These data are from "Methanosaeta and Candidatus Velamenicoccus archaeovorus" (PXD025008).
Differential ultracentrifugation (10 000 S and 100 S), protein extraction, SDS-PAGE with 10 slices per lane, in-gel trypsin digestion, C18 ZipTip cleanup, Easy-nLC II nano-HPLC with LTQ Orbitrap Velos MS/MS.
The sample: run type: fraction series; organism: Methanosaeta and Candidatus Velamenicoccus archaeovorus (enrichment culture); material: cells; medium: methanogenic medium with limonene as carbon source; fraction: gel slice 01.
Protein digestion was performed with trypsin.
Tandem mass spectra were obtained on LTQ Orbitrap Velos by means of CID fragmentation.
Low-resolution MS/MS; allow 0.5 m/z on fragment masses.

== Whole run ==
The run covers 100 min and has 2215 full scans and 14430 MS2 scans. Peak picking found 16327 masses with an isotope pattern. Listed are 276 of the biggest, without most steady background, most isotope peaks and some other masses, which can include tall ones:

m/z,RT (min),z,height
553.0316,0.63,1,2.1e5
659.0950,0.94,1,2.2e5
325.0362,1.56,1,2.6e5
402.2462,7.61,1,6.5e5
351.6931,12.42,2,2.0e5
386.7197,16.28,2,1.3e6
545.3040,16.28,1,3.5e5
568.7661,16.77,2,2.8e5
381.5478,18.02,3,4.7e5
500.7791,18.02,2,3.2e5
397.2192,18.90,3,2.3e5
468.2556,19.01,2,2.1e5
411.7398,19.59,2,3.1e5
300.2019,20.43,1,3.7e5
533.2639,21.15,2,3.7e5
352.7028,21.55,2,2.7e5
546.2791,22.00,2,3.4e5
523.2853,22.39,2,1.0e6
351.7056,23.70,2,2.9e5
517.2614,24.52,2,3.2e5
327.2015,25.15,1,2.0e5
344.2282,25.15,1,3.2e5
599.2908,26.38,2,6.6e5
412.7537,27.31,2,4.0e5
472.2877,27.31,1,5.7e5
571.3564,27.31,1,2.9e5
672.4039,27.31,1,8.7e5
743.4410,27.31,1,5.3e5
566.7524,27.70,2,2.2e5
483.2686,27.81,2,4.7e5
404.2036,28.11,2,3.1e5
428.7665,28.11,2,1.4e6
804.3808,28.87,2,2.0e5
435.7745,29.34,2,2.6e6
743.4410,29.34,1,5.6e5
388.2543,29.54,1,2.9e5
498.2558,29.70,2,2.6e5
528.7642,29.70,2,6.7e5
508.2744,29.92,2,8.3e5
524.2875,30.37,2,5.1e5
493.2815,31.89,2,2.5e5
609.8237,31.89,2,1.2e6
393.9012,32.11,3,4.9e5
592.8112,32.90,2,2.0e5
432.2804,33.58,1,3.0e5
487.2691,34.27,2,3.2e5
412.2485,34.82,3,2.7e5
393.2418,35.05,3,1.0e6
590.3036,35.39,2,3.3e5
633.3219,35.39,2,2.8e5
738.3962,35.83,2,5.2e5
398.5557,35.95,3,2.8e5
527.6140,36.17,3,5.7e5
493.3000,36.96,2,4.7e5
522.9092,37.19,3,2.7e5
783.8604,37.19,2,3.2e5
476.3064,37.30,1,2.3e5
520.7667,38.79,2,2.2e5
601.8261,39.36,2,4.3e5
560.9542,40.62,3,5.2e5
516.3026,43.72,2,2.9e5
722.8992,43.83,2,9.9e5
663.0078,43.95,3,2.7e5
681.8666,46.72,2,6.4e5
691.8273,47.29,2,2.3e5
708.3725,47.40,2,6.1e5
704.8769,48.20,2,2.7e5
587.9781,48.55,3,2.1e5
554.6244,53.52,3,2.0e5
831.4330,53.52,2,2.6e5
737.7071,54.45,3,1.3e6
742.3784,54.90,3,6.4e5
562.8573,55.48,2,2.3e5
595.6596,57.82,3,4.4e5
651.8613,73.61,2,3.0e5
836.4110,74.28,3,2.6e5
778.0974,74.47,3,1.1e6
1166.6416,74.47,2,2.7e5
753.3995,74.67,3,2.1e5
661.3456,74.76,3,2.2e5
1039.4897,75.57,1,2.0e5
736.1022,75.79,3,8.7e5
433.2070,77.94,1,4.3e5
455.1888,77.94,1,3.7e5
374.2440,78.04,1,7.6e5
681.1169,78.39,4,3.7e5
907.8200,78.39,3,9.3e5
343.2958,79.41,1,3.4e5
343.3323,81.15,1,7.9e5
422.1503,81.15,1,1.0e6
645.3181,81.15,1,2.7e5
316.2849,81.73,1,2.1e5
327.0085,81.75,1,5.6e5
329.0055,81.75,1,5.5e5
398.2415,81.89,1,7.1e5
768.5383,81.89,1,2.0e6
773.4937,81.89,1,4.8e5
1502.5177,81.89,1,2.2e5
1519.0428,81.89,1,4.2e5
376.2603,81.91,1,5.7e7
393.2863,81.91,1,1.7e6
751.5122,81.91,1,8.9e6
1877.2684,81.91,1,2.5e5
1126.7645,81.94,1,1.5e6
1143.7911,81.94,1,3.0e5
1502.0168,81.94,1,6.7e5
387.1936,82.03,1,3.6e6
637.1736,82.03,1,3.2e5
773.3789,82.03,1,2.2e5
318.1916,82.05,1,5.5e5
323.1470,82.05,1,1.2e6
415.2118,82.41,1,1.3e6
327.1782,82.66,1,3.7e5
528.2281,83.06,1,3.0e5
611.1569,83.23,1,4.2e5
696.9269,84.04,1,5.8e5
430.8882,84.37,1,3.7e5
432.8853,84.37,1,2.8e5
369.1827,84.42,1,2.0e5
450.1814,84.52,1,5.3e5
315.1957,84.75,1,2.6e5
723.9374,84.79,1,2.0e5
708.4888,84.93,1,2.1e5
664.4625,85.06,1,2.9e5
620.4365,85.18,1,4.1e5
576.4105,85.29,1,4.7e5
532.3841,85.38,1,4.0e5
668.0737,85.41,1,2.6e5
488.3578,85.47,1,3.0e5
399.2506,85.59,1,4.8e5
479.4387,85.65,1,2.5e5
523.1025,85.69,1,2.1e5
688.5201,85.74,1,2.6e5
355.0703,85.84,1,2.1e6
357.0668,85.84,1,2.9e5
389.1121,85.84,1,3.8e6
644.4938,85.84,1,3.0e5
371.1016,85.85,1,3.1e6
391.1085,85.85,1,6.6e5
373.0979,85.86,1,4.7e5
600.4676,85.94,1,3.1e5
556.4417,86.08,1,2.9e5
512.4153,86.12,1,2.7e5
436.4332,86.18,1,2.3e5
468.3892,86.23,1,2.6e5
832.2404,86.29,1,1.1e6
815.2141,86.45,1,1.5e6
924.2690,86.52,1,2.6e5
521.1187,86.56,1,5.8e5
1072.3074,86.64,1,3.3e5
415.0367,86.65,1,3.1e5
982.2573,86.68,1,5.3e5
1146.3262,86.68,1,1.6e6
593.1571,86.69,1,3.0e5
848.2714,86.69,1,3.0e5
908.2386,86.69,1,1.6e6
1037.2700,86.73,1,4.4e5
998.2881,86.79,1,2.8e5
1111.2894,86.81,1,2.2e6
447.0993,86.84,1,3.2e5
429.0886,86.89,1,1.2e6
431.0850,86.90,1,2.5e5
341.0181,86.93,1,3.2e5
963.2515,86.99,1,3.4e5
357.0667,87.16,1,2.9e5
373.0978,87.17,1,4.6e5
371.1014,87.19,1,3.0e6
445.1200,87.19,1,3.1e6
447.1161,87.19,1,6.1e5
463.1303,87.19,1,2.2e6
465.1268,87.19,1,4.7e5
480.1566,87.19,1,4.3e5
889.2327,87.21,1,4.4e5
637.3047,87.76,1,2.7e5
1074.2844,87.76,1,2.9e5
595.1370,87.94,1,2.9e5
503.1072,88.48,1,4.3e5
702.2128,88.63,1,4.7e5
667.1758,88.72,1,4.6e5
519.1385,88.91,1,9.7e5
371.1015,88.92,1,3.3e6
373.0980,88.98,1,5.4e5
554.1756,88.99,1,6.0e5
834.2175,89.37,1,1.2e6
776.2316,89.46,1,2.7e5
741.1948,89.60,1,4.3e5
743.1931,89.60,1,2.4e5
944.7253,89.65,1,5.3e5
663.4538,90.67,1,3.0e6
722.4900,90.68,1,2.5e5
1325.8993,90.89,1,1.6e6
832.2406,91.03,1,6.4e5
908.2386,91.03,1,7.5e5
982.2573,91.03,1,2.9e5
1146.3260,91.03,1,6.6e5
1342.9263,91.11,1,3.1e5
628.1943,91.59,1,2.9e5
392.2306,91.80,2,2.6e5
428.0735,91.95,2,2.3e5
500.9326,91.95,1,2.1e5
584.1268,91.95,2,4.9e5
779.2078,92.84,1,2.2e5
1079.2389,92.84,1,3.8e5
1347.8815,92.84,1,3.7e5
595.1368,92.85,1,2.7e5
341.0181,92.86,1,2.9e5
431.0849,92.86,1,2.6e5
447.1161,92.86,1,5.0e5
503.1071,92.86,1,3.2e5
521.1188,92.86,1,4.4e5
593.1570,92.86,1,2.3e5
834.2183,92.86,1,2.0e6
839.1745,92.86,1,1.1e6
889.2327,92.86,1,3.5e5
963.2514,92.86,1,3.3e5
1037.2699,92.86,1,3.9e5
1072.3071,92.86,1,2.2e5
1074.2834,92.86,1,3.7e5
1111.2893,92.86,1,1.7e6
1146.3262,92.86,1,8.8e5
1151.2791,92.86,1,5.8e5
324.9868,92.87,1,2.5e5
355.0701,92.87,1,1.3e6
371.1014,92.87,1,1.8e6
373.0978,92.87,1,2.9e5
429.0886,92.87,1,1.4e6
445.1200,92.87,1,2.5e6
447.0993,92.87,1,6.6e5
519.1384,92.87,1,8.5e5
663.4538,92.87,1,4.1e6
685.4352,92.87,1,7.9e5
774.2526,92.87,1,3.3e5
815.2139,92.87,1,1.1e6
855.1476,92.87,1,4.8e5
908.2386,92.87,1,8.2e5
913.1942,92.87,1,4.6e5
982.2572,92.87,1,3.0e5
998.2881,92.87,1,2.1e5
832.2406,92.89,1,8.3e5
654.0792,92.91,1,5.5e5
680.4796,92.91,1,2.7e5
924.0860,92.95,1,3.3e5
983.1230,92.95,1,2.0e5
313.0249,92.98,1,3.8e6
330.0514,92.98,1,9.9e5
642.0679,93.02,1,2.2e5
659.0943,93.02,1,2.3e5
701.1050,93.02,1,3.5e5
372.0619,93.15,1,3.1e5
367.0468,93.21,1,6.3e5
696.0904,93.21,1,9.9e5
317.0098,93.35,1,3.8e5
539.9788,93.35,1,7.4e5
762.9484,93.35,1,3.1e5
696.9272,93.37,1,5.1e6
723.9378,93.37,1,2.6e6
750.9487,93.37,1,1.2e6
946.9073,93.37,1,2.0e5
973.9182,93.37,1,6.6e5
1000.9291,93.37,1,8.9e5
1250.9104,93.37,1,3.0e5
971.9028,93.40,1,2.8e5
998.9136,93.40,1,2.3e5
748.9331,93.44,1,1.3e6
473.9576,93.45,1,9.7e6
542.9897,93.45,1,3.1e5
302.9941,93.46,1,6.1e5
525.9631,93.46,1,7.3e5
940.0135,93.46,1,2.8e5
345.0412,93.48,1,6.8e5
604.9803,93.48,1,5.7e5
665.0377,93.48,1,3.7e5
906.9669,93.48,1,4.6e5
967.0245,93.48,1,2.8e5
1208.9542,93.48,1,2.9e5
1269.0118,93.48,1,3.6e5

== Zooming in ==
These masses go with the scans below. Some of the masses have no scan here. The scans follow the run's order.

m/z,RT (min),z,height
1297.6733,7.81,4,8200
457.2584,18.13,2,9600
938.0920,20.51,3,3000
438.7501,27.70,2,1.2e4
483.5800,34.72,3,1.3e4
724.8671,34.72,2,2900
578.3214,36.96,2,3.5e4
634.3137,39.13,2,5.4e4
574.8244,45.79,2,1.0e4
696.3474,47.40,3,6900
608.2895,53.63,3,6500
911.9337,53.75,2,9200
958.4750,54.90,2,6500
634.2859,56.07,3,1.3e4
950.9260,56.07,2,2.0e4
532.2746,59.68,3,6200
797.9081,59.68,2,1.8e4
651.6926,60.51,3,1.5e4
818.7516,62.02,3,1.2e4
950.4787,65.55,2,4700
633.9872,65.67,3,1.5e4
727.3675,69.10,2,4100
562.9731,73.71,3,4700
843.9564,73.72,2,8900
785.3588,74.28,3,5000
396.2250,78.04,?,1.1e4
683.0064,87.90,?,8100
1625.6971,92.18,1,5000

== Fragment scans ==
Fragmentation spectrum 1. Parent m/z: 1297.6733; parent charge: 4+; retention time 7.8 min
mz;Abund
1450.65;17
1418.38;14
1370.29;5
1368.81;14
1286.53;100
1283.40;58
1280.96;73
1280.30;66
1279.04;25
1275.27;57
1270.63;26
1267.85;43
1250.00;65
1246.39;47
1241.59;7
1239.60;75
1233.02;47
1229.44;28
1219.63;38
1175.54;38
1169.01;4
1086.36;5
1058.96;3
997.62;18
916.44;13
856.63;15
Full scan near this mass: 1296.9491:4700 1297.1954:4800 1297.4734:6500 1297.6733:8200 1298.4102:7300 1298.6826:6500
ID: no peptide assigned

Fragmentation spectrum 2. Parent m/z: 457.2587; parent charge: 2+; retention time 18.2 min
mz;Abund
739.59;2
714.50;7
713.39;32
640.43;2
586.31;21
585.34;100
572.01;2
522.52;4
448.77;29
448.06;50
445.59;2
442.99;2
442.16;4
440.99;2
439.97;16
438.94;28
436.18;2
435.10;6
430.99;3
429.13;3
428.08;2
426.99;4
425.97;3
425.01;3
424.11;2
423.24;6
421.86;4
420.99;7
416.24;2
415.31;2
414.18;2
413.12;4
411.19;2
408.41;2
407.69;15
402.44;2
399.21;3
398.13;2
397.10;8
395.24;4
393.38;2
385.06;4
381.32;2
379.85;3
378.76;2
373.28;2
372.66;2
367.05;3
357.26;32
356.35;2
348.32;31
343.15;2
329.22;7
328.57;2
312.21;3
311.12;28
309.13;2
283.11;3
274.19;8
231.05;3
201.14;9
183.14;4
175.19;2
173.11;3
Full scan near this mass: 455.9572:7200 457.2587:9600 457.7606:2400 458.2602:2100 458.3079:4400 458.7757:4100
ID: VTQPDVVR (0.99)
Matched peaks:
* 173.11 = a2
* 175.19 = y1
* 183.14 = b2-H2O
* 201.14 = b2
* 274.19 = y2
* 311.12 = b3-H2O
* 329.22 = b3
* 348.32 = y6-H2O²⁺
* 357.26 = y6²⁺
* 373.28 = y3
* 407.69 = y7²⁺
* 448.06 = prec-H2O²⁺
* 585.34 = y5
* 586.31 = y5 isotope
* 713.39 = y6
* 714.50 = y6 isotope

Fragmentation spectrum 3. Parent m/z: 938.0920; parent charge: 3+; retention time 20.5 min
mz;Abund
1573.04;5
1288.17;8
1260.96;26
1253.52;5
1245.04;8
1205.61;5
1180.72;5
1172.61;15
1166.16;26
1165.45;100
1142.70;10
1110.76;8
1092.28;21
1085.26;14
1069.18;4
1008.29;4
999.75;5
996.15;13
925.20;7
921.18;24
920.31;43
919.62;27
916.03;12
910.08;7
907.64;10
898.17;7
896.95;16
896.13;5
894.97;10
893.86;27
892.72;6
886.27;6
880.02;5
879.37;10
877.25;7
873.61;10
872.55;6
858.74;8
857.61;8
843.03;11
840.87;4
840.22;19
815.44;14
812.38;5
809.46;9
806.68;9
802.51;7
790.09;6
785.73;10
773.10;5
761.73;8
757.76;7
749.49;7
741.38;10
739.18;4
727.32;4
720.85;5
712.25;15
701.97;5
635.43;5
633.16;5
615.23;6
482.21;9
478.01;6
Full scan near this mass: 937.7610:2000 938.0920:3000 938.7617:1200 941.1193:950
ID: unknown

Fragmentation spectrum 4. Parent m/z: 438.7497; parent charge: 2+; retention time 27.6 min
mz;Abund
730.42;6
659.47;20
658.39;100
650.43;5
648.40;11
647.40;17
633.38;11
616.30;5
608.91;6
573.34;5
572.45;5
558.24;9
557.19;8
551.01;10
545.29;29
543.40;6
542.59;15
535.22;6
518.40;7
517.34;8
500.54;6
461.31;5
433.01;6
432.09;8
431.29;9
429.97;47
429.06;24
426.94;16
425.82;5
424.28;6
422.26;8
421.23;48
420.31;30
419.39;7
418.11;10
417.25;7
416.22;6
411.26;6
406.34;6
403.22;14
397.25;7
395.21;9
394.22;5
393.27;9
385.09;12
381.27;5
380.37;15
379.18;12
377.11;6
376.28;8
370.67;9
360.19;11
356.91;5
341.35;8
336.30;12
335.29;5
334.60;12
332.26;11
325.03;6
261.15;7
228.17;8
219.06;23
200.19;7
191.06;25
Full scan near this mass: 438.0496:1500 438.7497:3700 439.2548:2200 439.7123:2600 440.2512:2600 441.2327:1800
ID: AFLNAVNK (0.99)
Matched peaks:
* 191.06 = a2
* 219.06 = b2
* 261.15 = y2
* 332.26 = b3
* 360.19 = y3
* 403.22 = y7²⁺
* 429.97 = prec-H2O²⁺
* 431.29 = y4
* 517.34 = b5
* 545.29 = y5
* 616.30 = b6
* 658.39 = y6
* 659.47 = y6 isotope
* 730.42 = b7

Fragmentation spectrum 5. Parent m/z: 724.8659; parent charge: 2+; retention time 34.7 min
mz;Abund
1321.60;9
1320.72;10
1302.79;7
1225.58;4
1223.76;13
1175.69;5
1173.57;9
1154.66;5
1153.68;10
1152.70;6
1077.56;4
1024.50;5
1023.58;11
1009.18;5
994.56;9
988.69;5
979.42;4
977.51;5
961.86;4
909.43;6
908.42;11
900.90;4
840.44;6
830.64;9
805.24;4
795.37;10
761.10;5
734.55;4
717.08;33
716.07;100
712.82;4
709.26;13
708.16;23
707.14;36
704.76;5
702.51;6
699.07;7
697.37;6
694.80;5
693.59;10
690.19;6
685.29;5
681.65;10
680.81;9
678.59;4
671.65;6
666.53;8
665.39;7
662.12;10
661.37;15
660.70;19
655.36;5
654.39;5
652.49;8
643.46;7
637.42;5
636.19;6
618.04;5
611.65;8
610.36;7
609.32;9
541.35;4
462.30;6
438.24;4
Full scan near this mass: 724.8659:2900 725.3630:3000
ID: KPAEDISVFGEEK (0.99)
Matched peaks:
* 462.30 = y4
* 541.35 = b5
* 609.32 = y5
* 654.39 = b6
* 660.70 = y12²⁺
* 716.07 = prec-H2O²⁺
* 795.37 = y7
* 840.44 = b8
* 908.42 = y8
* 909.43 = y8 isotope
* 1023.58 = y9
* 1024.50 = y9 isotope
* 1152.70 = y10
* 1173.57 = b11
* 1223.76 = y11
* 1320.72 = y12
* 1321.60 = y12 isotope

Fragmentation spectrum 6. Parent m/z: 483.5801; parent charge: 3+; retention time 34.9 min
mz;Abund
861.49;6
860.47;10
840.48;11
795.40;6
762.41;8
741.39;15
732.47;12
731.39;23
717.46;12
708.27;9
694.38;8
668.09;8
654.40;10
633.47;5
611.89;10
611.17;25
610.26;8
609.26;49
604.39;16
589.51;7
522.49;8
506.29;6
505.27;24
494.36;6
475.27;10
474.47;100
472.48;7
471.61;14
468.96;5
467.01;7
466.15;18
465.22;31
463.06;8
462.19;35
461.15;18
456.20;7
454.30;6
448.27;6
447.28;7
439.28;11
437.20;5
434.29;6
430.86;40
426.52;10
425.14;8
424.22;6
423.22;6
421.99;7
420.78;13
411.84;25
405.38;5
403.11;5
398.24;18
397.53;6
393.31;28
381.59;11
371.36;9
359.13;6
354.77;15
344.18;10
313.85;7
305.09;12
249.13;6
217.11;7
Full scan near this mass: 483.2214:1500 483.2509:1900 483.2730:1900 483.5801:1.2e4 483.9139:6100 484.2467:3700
The same neutral mass as scan 5, at another charge and at about the same time. Shared peaks include scan 5's b6, b8, y4, y5 and y7.
ID: KPAEDISVFGEEK (0.99)
Matched peaks:
* 354.77 = y6²⁺
* 371.36 = b7²⁺
* 398.24 = y7²⁺ or a4
* 405.38 = y3
* 411.84 = b8-H2O²⁺
* 420.78 = b8²⁺
* 462.19 = y4
* 463.06 = y4 isotope
* 494.36 = b9²⁺
* 609.26 = y5
* 610.26 = y5 isotope
* 654.40 = b6
* 708.27 = y6
* 741.39 = b7
* 795.40 = y7
* 840.48 = b8

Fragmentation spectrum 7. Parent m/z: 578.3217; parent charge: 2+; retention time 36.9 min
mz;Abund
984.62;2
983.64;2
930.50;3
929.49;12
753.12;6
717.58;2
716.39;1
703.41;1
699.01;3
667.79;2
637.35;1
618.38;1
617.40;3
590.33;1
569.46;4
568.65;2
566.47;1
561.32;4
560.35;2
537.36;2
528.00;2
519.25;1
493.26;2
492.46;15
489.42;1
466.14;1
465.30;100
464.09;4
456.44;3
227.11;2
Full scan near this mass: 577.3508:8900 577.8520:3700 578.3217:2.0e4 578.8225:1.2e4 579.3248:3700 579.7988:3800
ID: LIPEIAENTR (0.90)
Matched peaks:
* 456.44 = y8-H2O²⁺
* 465.30 = y8²⁺
* 569.46 = prec-H2O²⁺
* 929.49 = y8
* 930.50 = y8 isotope

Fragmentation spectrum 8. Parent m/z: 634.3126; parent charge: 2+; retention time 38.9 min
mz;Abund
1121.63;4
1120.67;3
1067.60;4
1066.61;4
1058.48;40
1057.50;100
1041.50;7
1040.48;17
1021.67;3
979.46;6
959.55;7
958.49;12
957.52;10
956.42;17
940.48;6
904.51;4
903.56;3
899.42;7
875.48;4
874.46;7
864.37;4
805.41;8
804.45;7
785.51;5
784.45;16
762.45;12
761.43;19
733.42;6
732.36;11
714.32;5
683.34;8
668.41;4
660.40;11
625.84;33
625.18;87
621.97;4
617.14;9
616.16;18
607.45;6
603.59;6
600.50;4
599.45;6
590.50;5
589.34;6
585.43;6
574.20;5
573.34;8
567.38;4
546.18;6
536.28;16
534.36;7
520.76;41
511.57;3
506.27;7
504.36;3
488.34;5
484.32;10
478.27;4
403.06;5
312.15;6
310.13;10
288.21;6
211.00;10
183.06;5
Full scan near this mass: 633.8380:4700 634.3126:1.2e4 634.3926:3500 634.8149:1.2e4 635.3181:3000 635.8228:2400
ID: PITGDTFPEYK (0.99)
Matched peaks:
* 183.06 = a2
* 211.00 = b2
* 310.13 = y2
* 312.15 = b3
* 484.32 = b5
* 536.28 = y4
* 567.38 = b6-H2O
* 585.43 = b6
* 625.18 = prec-H2O²⁺
* 683.34 = y5
* 714.32 = b7-H2O
* 732.36 = b7
* 733.42 = b7 isotope
* 784.45 = y6
* 785.51 = y6 isotope
* 899.42 = y7
* 940.48 = b9-H2O
* 956.42 = y8
* 957.52 = y8 isotope
* 958.49 = b9
* 959.55 = b9 isotope
* 1040.48 = y9-NH3
* 1041.50 = y9-NH3 isotope
* 1057.50 = y9
* 1058.48 = y9 isotope
* 1121.63 = b10

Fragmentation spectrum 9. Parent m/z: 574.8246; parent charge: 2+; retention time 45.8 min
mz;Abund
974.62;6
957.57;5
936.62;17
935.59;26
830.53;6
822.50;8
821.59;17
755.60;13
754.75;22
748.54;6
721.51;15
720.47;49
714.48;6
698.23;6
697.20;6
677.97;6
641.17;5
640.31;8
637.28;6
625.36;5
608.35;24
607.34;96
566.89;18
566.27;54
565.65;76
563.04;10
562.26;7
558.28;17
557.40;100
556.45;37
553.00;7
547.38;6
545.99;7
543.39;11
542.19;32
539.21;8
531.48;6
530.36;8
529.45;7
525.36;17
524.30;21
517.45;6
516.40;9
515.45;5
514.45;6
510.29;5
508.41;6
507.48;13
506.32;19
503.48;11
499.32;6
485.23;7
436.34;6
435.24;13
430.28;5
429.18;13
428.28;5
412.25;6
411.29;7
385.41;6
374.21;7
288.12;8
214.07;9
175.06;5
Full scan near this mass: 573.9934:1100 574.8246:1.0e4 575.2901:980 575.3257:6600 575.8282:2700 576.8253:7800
ID: VNNTITAFIR (0.99)
Matched peaks:
* 175.06 = y1
* 214.07 = b2
* 288.12 = y2
* 429.18 = b4
* 430.28 = b4 isotope
* 435.24 = y3
* 506.32 = y4
* 516.40 = y9-H2O²⁺
* 524.30 = b5-H2O
* 542.19 = b5
* 565.65 = prec-H2O²⁺
* 607.34 = y5
* 608.35 = y5 isotope
* 625.36 = b6-H2O
* 714.48 = b7
* 720.47 = y6
* 721.51 = y6 isotope
* 821.59 = y7
* 822.50 = y7 isotope
* 935.59 = y8
* 936.62 = y8 isotope
* 957.57 = b9-NH3
* 974.62 = b9

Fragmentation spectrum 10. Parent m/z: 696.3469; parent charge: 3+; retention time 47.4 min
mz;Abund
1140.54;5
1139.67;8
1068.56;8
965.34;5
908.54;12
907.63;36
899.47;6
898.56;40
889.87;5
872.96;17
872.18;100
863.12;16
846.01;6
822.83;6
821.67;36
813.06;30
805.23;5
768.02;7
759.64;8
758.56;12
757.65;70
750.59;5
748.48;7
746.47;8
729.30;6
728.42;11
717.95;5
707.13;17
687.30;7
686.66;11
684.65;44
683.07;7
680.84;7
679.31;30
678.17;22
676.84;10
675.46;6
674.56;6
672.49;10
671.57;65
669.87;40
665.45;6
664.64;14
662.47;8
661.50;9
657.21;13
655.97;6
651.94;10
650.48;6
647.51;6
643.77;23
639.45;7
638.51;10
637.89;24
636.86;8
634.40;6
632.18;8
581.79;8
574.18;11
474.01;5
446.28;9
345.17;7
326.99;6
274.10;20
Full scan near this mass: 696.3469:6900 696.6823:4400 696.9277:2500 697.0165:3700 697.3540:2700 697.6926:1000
ID: TGWTQTAPAGGSHSIVFDVR (0.90)
Matched peaks:
* 274.10 = y2
* 345.17 = b3
* 446.28 = b4
* 574.18 = b5
* 581.79 = y17³⁺
* 643.77 = y18³⁺
* 661.50 = b14-H2O²⁺
* 671.57 = y13²⁺
* 675.46 = b6
* 707.13 = y14²⁺
* 728.42 = b7-H2O
* 746.47 = b7
* 748.48 = y6
* 757.65 = y15²⁺
* 821.67 = y16²⁺
* 863.12 = y17-H2O²⁺
* 872.18 = y17²⁺
* 898.56 = b18-H2O²⁺
* 907.63 = b18²⁺

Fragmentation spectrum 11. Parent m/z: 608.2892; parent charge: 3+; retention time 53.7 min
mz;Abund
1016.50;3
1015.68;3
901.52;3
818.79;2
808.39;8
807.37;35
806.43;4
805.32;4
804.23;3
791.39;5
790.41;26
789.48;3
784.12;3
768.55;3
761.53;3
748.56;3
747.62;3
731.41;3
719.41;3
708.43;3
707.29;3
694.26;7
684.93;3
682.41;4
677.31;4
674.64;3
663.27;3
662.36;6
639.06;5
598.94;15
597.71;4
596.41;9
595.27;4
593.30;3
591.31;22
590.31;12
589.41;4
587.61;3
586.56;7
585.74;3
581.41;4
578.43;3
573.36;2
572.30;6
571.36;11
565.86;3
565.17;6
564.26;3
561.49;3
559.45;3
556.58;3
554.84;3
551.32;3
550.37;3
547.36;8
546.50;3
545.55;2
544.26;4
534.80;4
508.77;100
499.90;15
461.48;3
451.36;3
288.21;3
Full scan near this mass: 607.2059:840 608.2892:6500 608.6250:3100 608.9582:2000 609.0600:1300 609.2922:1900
ID: FVGNEFIPEQDSGDLR (0.90)
Matched peaks:
* 288.21 = y2
* 499.90 = y9-H2O²⁺
* 508.77 = y9²⁺
* 662.36 = y6
* 663.27 = y6 isotope
* 790.41 = y7
* 791.39 = y7 isotope
* 807.37 = b7
* 808.39 = b7 isotope

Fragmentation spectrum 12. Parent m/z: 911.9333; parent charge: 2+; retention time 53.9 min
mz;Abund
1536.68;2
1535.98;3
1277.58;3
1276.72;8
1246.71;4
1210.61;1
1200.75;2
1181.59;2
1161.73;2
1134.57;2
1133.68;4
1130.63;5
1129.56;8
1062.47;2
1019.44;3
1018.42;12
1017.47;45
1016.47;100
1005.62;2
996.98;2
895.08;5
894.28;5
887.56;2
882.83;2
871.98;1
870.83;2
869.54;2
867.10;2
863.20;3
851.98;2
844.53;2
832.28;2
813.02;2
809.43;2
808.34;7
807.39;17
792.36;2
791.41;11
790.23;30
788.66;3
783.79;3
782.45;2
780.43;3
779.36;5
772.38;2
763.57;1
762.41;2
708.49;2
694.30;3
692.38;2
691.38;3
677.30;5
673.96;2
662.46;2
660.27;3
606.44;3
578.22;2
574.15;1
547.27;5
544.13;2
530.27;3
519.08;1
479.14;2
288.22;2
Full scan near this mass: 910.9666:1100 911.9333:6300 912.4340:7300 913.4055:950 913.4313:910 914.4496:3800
The same neutral mass as scan 11, in a different charge state and at about the same time. Shared peaks include scan 11's b7, y2 and y7.
ID: FVGNEFIPEQDSGDLR (0.99)
Matched peaks:
* 288.22 = y2
* 677.30 = b6-NH3
* 694.30 = b6
* 772.38 = y7-H2O
* 779.36 = a7
* 790.23 = y7
* 791.41 = y7 isotope
* 807.39 = b7
* 808.34 = b7 isotope
* 1016.47 = y9
* 1017.47 = y9 isotope
* 1129.56 = y10
* 1130.63 = y10 isotope

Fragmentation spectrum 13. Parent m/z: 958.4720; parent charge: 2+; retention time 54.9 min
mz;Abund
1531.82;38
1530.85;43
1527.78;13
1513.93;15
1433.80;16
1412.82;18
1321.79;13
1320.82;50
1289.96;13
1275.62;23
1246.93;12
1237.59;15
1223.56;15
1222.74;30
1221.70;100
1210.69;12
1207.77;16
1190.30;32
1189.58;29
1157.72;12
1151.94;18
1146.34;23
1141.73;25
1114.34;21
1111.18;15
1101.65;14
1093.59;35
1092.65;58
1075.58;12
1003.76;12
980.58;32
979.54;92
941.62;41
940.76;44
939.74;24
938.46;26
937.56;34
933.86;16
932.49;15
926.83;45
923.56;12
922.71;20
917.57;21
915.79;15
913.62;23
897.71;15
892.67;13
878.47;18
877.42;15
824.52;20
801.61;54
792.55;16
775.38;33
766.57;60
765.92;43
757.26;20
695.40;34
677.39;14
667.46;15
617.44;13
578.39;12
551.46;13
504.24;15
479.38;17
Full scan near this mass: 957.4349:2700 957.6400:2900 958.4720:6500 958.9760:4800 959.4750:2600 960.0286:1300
ID: GAADAPLVEIGM[Oxidation]GTLDQNK (0.99)
Matched peaks:
* 504.24 = y4
* 578.39 = b7-H2O
* 617.44 = y5
* 667.46 = a8
* 677.39 = b8-H2O
* 695.40 = b8
* 765.92 = y14²⁺
* 775.38 = y7
* 801.61 = y15²⁺
* 824.52 = b9
* 937.56 = b10
* 938.46 = b10 isotope
* 979.54 = y9
* 980.58 = y9 isotope
* 1075.58 = y10-NH3
* 1092.65 = y10
* 1093.59 = y10 isotope
* 1141.73 = b12
* 1221.70 = y11
* 1222.74 = y11 isotope
* 1320.82 = y12
* 1321.79 = y12 isotope
* 1412.82 = b15
* 1433.80 = y13
* 1527.78 = b16
* 1530.85 = y14
* 1531.82 = y14 isotope

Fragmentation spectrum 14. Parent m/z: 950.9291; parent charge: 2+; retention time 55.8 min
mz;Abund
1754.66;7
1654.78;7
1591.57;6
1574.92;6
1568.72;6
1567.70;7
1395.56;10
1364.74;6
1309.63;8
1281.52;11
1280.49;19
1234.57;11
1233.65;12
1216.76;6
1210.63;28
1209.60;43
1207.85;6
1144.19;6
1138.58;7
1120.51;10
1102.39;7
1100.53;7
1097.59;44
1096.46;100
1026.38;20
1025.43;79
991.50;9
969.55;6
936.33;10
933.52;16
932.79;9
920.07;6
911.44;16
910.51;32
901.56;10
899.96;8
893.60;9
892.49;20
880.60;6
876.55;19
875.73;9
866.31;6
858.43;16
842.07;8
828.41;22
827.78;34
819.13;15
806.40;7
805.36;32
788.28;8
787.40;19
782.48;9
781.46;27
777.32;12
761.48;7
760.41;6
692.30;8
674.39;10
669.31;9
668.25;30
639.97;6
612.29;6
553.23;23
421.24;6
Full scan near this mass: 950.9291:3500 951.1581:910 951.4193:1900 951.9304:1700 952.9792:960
ID: VFSGDDALADEIDDQYK (0.99)
Matched peaks:
* 421.24 = y3-NH3
* 553.23 = y4
* 668.25 = y5
* 669.31 = y5 isotope
* 674.39 = b7-H2O
* 692.30 = b7
* 777.32 = a8
* 781.46 = y6
* 782.48 = y6 isotope
* 787.40 = b8-H2O
* 788.28 = b8-H2O isotope
* 805.36 = b8
* 806.40 = b8 isotope
* 819.13 = y15-H2O²⁺
* 827.78 = y15²⁺
* 858.43 = b9-H2O
* 876.55 = b9
* 892.49 = y7-H2O or y16-H2O²⁺
* 901.56 = y16²⁺
* 910.51 = y7
* 911.44 = y7 isotope
* 991.50 = b10
* 1025.43 = y8
* 1026.38 = y8 isotope
* 1096.46 = y9
* 1097.59 = y9 isotope
* 1102.39 = b11-H2O
* 1120.51 = b11
* 1209.60 = y10
* 1210.63 = y10 isotope
* 1233.65 = b12
* 1280.49 = y11
* 1281.52 = y11 isotope
* 1395.56 = y12
* 1567.70 = y14
* 1568.72 = y14 isotope
* 1591.57 = b15
* 1654.78 = y15
* 1754.66 = b16

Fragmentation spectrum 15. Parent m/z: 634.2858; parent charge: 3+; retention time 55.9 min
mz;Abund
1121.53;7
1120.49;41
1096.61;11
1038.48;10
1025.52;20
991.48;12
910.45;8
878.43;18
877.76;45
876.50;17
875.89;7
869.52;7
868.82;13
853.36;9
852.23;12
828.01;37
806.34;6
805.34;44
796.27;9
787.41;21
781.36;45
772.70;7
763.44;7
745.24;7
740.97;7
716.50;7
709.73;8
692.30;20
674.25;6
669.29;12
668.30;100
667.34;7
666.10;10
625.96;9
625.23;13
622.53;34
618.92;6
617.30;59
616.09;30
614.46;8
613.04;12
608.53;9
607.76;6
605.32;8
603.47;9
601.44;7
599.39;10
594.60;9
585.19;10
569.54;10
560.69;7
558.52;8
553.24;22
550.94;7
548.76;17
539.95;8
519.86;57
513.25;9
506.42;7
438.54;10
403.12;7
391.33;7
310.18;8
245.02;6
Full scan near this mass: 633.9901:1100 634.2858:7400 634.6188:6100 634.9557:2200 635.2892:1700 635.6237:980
Same neutral mass as scan 14, in a different charge state and at about the same time. The peaks in common include that scan's b11, y4, y5, y6, y7, y8, y9 and y15²⁺.
ID: VFSGDDALADEIDDQYK (0.99)
Matched peaks:
* 310.18 = y2
* 403.12 = b8²⁺
* 513.25 = y8²⁺
* 548.76 = y9²⁺
* 553.24 = y4
* 560.69 = b11²⁺
* 605.32 = y10²⁺
* 608.53 = b12-H2O²⁺
* 617.30 = b12²⁺
* 668.30 = y5
* 669.29 = y5 isotope
* 674.25 = b7-H2O
* 692.30 = b7
* 763.44 = y6-H2O
* 781.36 = y6
* 787.41 = b8-H2O or b15-H2O²⁺
* 796.27 = b15²⁺
* 805.34 = b8
* 806.34 = b8 isotope
* 828.01 = y15²⁺
* 876.50 = b9
* 877.76 = b16²⁺
* 910.45 = y7
* 991.48 = b10
* 1025.52 = y8
* 1096.61 = y9
* 1120.49 = b11
* 1121.53 = b11 isotope

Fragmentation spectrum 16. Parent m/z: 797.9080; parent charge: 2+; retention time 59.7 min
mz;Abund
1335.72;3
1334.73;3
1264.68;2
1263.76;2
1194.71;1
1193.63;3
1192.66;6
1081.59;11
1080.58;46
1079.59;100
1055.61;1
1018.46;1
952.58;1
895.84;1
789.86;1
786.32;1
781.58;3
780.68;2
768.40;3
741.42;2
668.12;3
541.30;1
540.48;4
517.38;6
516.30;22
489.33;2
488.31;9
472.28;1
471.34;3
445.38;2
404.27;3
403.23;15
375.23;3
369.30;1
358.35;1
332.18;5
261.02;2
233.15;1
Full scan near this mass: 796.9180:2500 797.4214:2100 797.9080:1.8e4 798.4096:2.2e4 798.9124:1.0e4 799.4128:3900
ID: FIAAIPDVEVSYDR (0.90)
Matched peaks:
* 261.02 = b2
* 332.18 = b3
* 375.23 = a4
* 403.23 = b4
* 404.27 = b4 isotope
* 488.31 = a5
* 516.30 = b5
* 517.38 = b5 isotope
* 668.12 = y12²⁺
* 768.40 = y6
* 1055.61 = b10
* 1079.59 = y9
* 1080.58 = y9 isotope
* 1192.66 = y10
* 1193.63 = y10 isotope
* 1263.76 = y11
* 1264.68 = y11 isotope
* 1334.73 = y12
* 1335.72 = y12 isotope

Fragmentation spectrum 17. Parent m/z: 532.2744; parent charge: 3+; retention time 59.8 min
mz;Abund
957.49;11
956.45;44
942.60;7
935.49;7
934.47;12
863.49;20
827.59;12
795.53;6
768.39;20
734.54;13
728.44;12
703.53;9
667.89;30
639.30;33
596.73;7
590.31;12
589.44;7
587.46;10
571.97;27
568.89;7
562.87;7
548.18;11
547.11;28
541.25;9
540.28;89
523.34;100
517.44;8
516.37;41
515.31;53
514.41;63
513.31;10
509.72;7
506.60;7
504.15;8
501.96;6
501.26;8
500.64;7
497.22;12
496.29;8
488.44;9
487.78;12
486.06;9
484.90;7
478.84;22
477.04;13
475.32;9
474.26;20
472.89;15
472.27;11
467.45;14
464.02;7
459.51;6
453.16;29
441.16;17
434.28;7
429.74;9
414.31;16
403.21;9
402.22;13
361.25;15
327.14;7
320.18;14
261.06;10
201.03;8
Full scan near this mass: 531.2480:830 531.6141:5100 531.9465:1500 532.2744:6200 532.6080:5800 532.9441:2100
ID: FIAAIPDVEVSYDR (0.99)
Matched peaks:
* 320.18 = y5²⁺
* 414.31 = b8²⁺
* 434.28 = y7²⁺
* 453.16 = y3
* 478.84 = b9²⁺
* 540.28 = y4
* 541.25 = y4 isotope
* 562.87 = b11-H2O²⁺
* 571.97 = b11²⁺
* 596.73 = y10²⁺
* 639.30 = y5
* 667.89 = y12²⁺
* 728.44 = b7
* 768.39 = y6
* 827.59 = b8
* 956.45 = b9
* 957.49 = b9 isotope

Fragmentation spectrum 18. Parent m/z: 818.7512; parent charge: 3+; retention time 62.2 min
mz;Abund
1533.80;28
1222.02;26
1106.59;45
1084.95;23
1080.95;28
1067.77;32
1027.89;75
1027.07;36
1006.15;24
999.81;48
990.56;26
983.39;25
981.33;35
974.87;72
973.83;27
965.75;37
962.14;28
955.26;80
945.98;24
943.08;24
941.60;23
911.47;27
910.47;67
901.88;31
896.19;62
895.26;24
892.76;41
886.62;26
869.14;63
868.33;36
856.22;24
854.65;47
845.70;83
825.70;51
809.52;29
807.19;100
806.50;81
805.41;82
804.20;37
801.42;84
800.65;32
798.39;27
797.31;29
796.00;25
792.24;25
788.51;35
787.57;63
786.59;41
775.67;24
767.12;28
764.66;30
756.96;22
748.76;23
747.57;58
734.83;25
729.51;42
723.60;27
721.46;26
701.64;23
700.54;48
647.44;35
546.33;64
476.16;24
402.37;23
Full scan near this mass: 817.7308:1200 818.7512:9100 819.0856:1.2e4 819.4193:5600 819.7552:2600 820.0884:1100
ID: YLAQGTLYPDVIESVSATGSPSAK (0.90)
Matched peaks:
* 402.37 = y4
* 476.16 = b4
* 546.33 = y6
* 647.44 = y7
* 723.60 = b13-H2O²⁺
* 747.57 = b7
* 748.76 = b7 isotope
* 767.12 = b14-H2O²⁺
* 805.41 = y9
* 825.70 = b15²⁺
* 854.65 = y17²⁺
* 869.14 = b16²⁺
* 886.62 = y10-H2O
* 910.47 = b8
* 911.47 = b8 isotope
* 945.98 = b18-H2O²⁺
* 955.26 = b18²⁺
* 983.39 = b19²⁺
* 1027.07 = b20²⁺

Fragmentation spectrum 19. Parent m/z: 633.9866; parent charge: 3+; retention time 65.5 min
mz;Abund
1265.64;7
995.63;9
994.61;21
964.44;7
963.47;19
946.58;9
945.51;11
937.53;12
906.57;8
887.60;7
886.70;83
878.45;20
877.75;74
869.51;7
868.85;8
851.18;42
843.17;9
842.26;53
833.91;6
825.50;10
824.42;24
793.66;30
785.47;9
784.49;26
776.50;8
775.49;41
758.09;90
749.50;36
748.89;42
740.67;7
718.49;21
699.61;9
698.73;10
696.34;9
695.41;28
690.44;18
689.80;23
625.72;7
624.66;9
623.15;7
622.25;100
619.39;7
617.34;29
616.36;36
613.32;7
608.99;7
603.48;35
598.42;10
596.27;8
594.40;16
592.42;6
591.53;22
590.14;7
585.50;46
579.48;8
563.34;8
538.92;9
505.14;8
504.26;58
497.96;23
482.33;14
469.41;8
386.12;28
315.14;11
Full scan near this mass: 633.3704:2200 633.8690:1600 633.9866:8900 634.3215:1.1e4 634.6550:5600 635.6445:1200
Relative to scan 13, the neutral mass is about 15.99 Da lighter. Shared peaks include scan 13's b8, b9, b10, y4, y5 and y7. Shifted by that mass, divided by the ion's charge: scan 13's y9 to 963.47, y14²⁺ to 758.09, y15²⁺ to 793.66.
ID: GAADAPLVEIGMGTLDQNK (0.99)
Matched peaks:
* 315.14 = b4
* 386.12 = b5
* 469.41 = b10²⁺
* 482.33 = y9²⁺
* 497.96 = b11²⁺
* 504.26 = y4
* 505.14 = y4 isotope
* 538.92 = y10²⁺
* 563.34 = b12²⁺
* 594.40 = y11-H2O²⁺
* 596.27 = b7
* 603.48 = y11²⁺
* 617.34 = y5
* 695.41 = b8
* 696.34 = b8 isotope
* 718.49 = y6
* 758.09 = y14²⁺
* 775.49 = y7
* 776.50 = y7 isotope
* 784.49 = y15-H2O²⁺
* 793.66 = y15²⁺
* 824.42 = b9
* 825.50 = b9 isotope
* 851.18 = y16²⁺
* 877.75 = b18²⁺
* 886.70 = y17²⁺
* 906.57 = y8
* 937.53 = b10
* 945.51 = y9-H2O
* 963.47 = y9
* 964.44 = y9 isotope
* 994.61 = b11
* 995.63 = b11 isotope
* 1265.64 = b14-H2O

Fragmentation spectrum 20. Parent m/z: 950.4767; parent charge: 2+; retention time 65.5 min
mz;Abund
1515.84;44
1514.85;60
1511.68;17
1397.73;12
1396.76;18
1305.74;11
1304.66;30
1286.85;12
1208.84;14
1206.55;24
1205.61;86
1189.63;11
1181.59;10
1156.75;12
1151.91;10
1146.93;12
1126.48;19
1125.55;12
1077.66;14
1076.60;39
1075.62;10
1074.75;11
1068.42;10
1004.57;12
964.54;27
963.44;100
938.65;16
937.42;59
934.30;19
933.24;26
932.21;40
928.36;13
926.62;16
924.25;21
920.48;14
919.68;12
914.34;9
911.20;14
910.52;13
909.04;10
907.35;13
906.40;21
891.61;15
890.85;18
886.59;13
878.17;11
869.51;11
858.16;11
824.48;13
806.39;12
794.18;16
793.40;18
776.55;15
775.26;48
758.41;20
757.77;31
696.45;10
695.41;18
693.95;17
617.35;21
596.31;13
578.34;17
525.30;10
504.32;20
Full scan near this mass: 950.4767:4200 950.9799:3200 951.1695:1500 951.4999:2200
The same neutral mass as scan 19, in a different charge state and at about the same time. Recurring here: scan 19's y4, y5, y7, y8, y9, y14²⁺, y15²⁺ and y17²⁺.
ID: GAADAPLVEIGMGTLDQNK (0.99)
Matched peaks:
* 504.32 = y4
* 578.34 = b7-H2O
* 596.31 = b7
* 617.35 = y5
* 695.41 = b8
* 696.45 = b8 isotope
* 757.77 = y14²⁺
* 775.26 = y7
* 793.40 = y15²⁺
* 806.39 = b9-H2O
* 824.48 = b9
* 886.59 = y17²⁺
* 906.40 = y8
* 907.35 = y8 isotope
* 937.42 = b10
* 963.44 = y9
* 964.54 = y9 isotope
* 1076.60 = y10
* 1077.66 = y10 isotope
* 1125.55 = b12
* 1205.61 = y11
* 1206.55 = y11 isotope
* 1304.66 = y12
* 1305.74 = y12 isotope
* 1396.76 = b15
* 1397.73 = b15 isotope
* 1511.68 = b16
* 1514.85 = y14
* 1515.84 = y14 isotope

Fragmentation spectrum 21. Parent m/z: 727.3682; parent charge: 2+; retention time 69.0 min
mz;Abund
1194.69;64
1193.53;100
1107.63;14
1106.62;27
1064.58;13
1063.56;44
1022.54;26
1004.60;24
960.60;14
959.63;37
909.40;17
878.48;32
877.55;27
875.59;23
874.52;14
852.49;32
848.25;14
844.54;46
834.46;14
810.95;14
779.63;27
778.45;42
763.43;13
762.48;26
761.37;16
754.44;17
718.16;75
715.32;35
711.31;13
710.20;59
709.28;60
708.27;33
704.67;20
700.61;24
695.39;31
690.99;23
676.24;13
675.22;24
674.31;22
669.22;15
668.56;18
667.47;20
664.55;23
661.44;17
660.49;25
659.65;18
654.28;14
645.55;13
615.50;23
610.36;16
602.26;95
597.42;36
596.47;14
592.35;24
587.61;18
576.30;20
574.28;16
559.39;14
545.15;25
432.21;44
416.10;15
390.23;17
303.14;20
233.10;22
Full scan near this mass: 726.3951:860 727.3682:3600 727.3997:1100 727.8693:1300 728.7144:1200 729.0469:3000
ID: FISFDLEGLEQR (0.98)
Matched peaks:
* 233.10 = a2
* 303.14 = y2
* 432.21 = y3
* 545.15 = y4
* 592.35 = b5-H2O
* 597.42 = y10²⁺
* 602.26 = y5
* 610.36 = b5
* 718.16 = prec-H2O²⁺
* 834.46 = b7-H2O
* 844.54 = y7
* 852.49 = b7
* 909.40 = b8
* 959.63 = y8
* 960.60 = y8 isotope
* 1004.60 = b9-H2O
* 1022.54 = b9
* 1106.62 = y9
* 1107.63 = y9 isotope
* 1193.53 = y10
* 1194.69 = y10 isotope

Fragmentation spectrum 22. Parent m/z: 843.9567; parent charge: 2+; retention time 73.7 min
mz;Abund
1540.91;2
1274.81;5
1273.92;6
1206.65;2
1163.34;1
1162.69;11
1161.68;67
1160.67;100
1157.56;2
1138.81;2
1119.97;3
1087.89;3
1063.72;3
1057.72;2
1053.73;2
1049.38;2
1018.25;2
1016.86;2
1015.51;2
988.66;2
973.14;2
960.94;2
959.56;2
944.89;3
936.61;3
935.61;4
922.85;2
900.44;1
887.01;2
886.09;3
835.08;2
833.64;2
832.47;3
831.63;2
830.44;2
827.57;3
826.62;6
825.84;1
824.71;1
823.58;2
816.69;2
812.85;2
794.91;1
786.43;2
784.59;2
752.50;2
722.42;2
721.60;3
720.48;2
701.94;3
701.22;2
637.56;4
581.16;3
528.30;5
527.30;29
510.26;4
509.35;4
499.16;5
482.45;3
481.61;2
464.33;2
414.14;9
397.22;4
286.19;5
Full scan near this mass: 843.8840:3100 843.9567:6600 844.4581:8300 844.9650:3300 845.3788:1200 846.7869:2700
ID: DGLQIPGANLDSFVIK (0.90)
Matched peaks:
* 286.19 = b3
* 397.22 = b4-NH3
* 414.14 = b4
* 509.35 = b5-H2O
* 510.26 = b5-NH3
* 527.30 = b5
* 528.30 = b5 isotope
* 637.56 = y12²⁺
* 835.08 = prec-H2O²⁺
* 935.61 = y8
* 936.61 = y8 isotope
* 1063.72 = y10
* 1160.67 = y11
* 1161.68 = y11 isotope
* 1540.91 = b15

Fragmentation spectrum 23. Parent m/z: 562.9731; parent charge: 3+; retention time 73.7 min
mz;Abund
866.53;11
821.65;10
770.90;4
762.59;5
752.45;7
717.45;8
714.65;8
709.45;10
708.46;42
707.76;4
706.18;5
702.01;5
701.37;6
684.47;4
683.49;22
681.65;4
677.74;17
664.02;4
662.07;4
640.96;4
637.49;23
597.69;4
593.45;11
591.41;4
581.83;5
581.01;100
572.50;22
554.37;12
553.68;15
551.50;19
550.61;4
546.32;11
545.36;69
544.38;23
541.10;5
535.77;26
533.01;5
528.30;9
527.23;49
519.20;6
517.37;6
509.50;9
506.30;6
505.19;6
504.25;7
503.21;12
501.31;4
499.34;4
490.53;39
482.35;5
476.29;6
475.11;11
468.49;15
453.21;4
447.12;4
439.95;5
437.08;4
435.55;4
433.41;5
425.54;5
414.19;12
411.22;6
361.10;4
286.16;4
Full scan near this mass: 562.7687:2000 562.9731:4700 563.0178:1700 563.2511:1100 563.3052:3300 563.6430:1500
The same neutral mass as scan 22, at another charge and at about the same time. The peaks in common include that scan's b3, b4, b5 and y12²⁺.
ID: DGLQIPGANLDSFVIK (0.99)
Matched peaks:
* 286.16 = b3
* 414.19 = b4
* 468.49 = y8²⁺
* 490.53 = b10²⁺
* 527.23 = b5
* 528.30 = b5 isotope
* 581.01 = y11²⁺
* 593.45 = y5
* 637.49 = y12²⁺
* 708.46 = y6
* 709.45 = y6 isotope
* 752.45 = b8
* 821.65 = y7
* 866.53 = b9

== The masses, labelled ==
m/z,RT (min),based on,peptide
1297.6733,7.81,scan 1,unknown
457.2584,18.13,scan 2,VTQPDVVR
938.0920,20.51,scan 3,unknown
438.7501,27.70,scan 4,AFLNAVNK
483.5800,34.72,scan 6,KPAEDISVFGEEK
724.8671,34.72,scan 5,KPAEDISVFGEEK
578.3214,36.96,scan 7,LIPEIAENTR
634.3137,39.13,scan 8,PITGDTFPEYK
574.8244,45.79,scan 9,VNNTITAFIR
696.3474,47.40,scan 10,TGWTQTAPAGGSHSIVFDVR
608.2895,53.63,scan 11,FVGNEFIPEQDSGDLR
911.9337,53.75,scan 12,FVGNEFIPEQDSGDLR
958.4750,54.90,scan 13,GAADAPLVEIGM[Oxidation]GTLDQNK
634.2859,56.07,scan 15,VFSGDDALADEIDDQYK
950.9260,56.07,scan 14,VFSGDDALADEIDDQYK
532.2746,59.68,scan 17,FIAAIPDVEVSYDR
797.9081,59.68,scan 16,FIAAIPDVEVSYDR
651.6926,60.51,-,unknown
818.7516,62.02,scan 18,YLAQGTLYPDVIESVSATGSPSAK
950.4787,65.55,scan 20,GAADAPLVEIGMGTLDQNK
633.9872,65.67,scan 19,GAADAPLVEIGMGTLDQNK
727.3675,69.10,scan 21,FISFDLEGLEQR
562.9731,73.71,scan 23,DGLQIPGANLDSFVIK
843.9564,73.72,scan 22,DGLQIPGANLDSFVIK
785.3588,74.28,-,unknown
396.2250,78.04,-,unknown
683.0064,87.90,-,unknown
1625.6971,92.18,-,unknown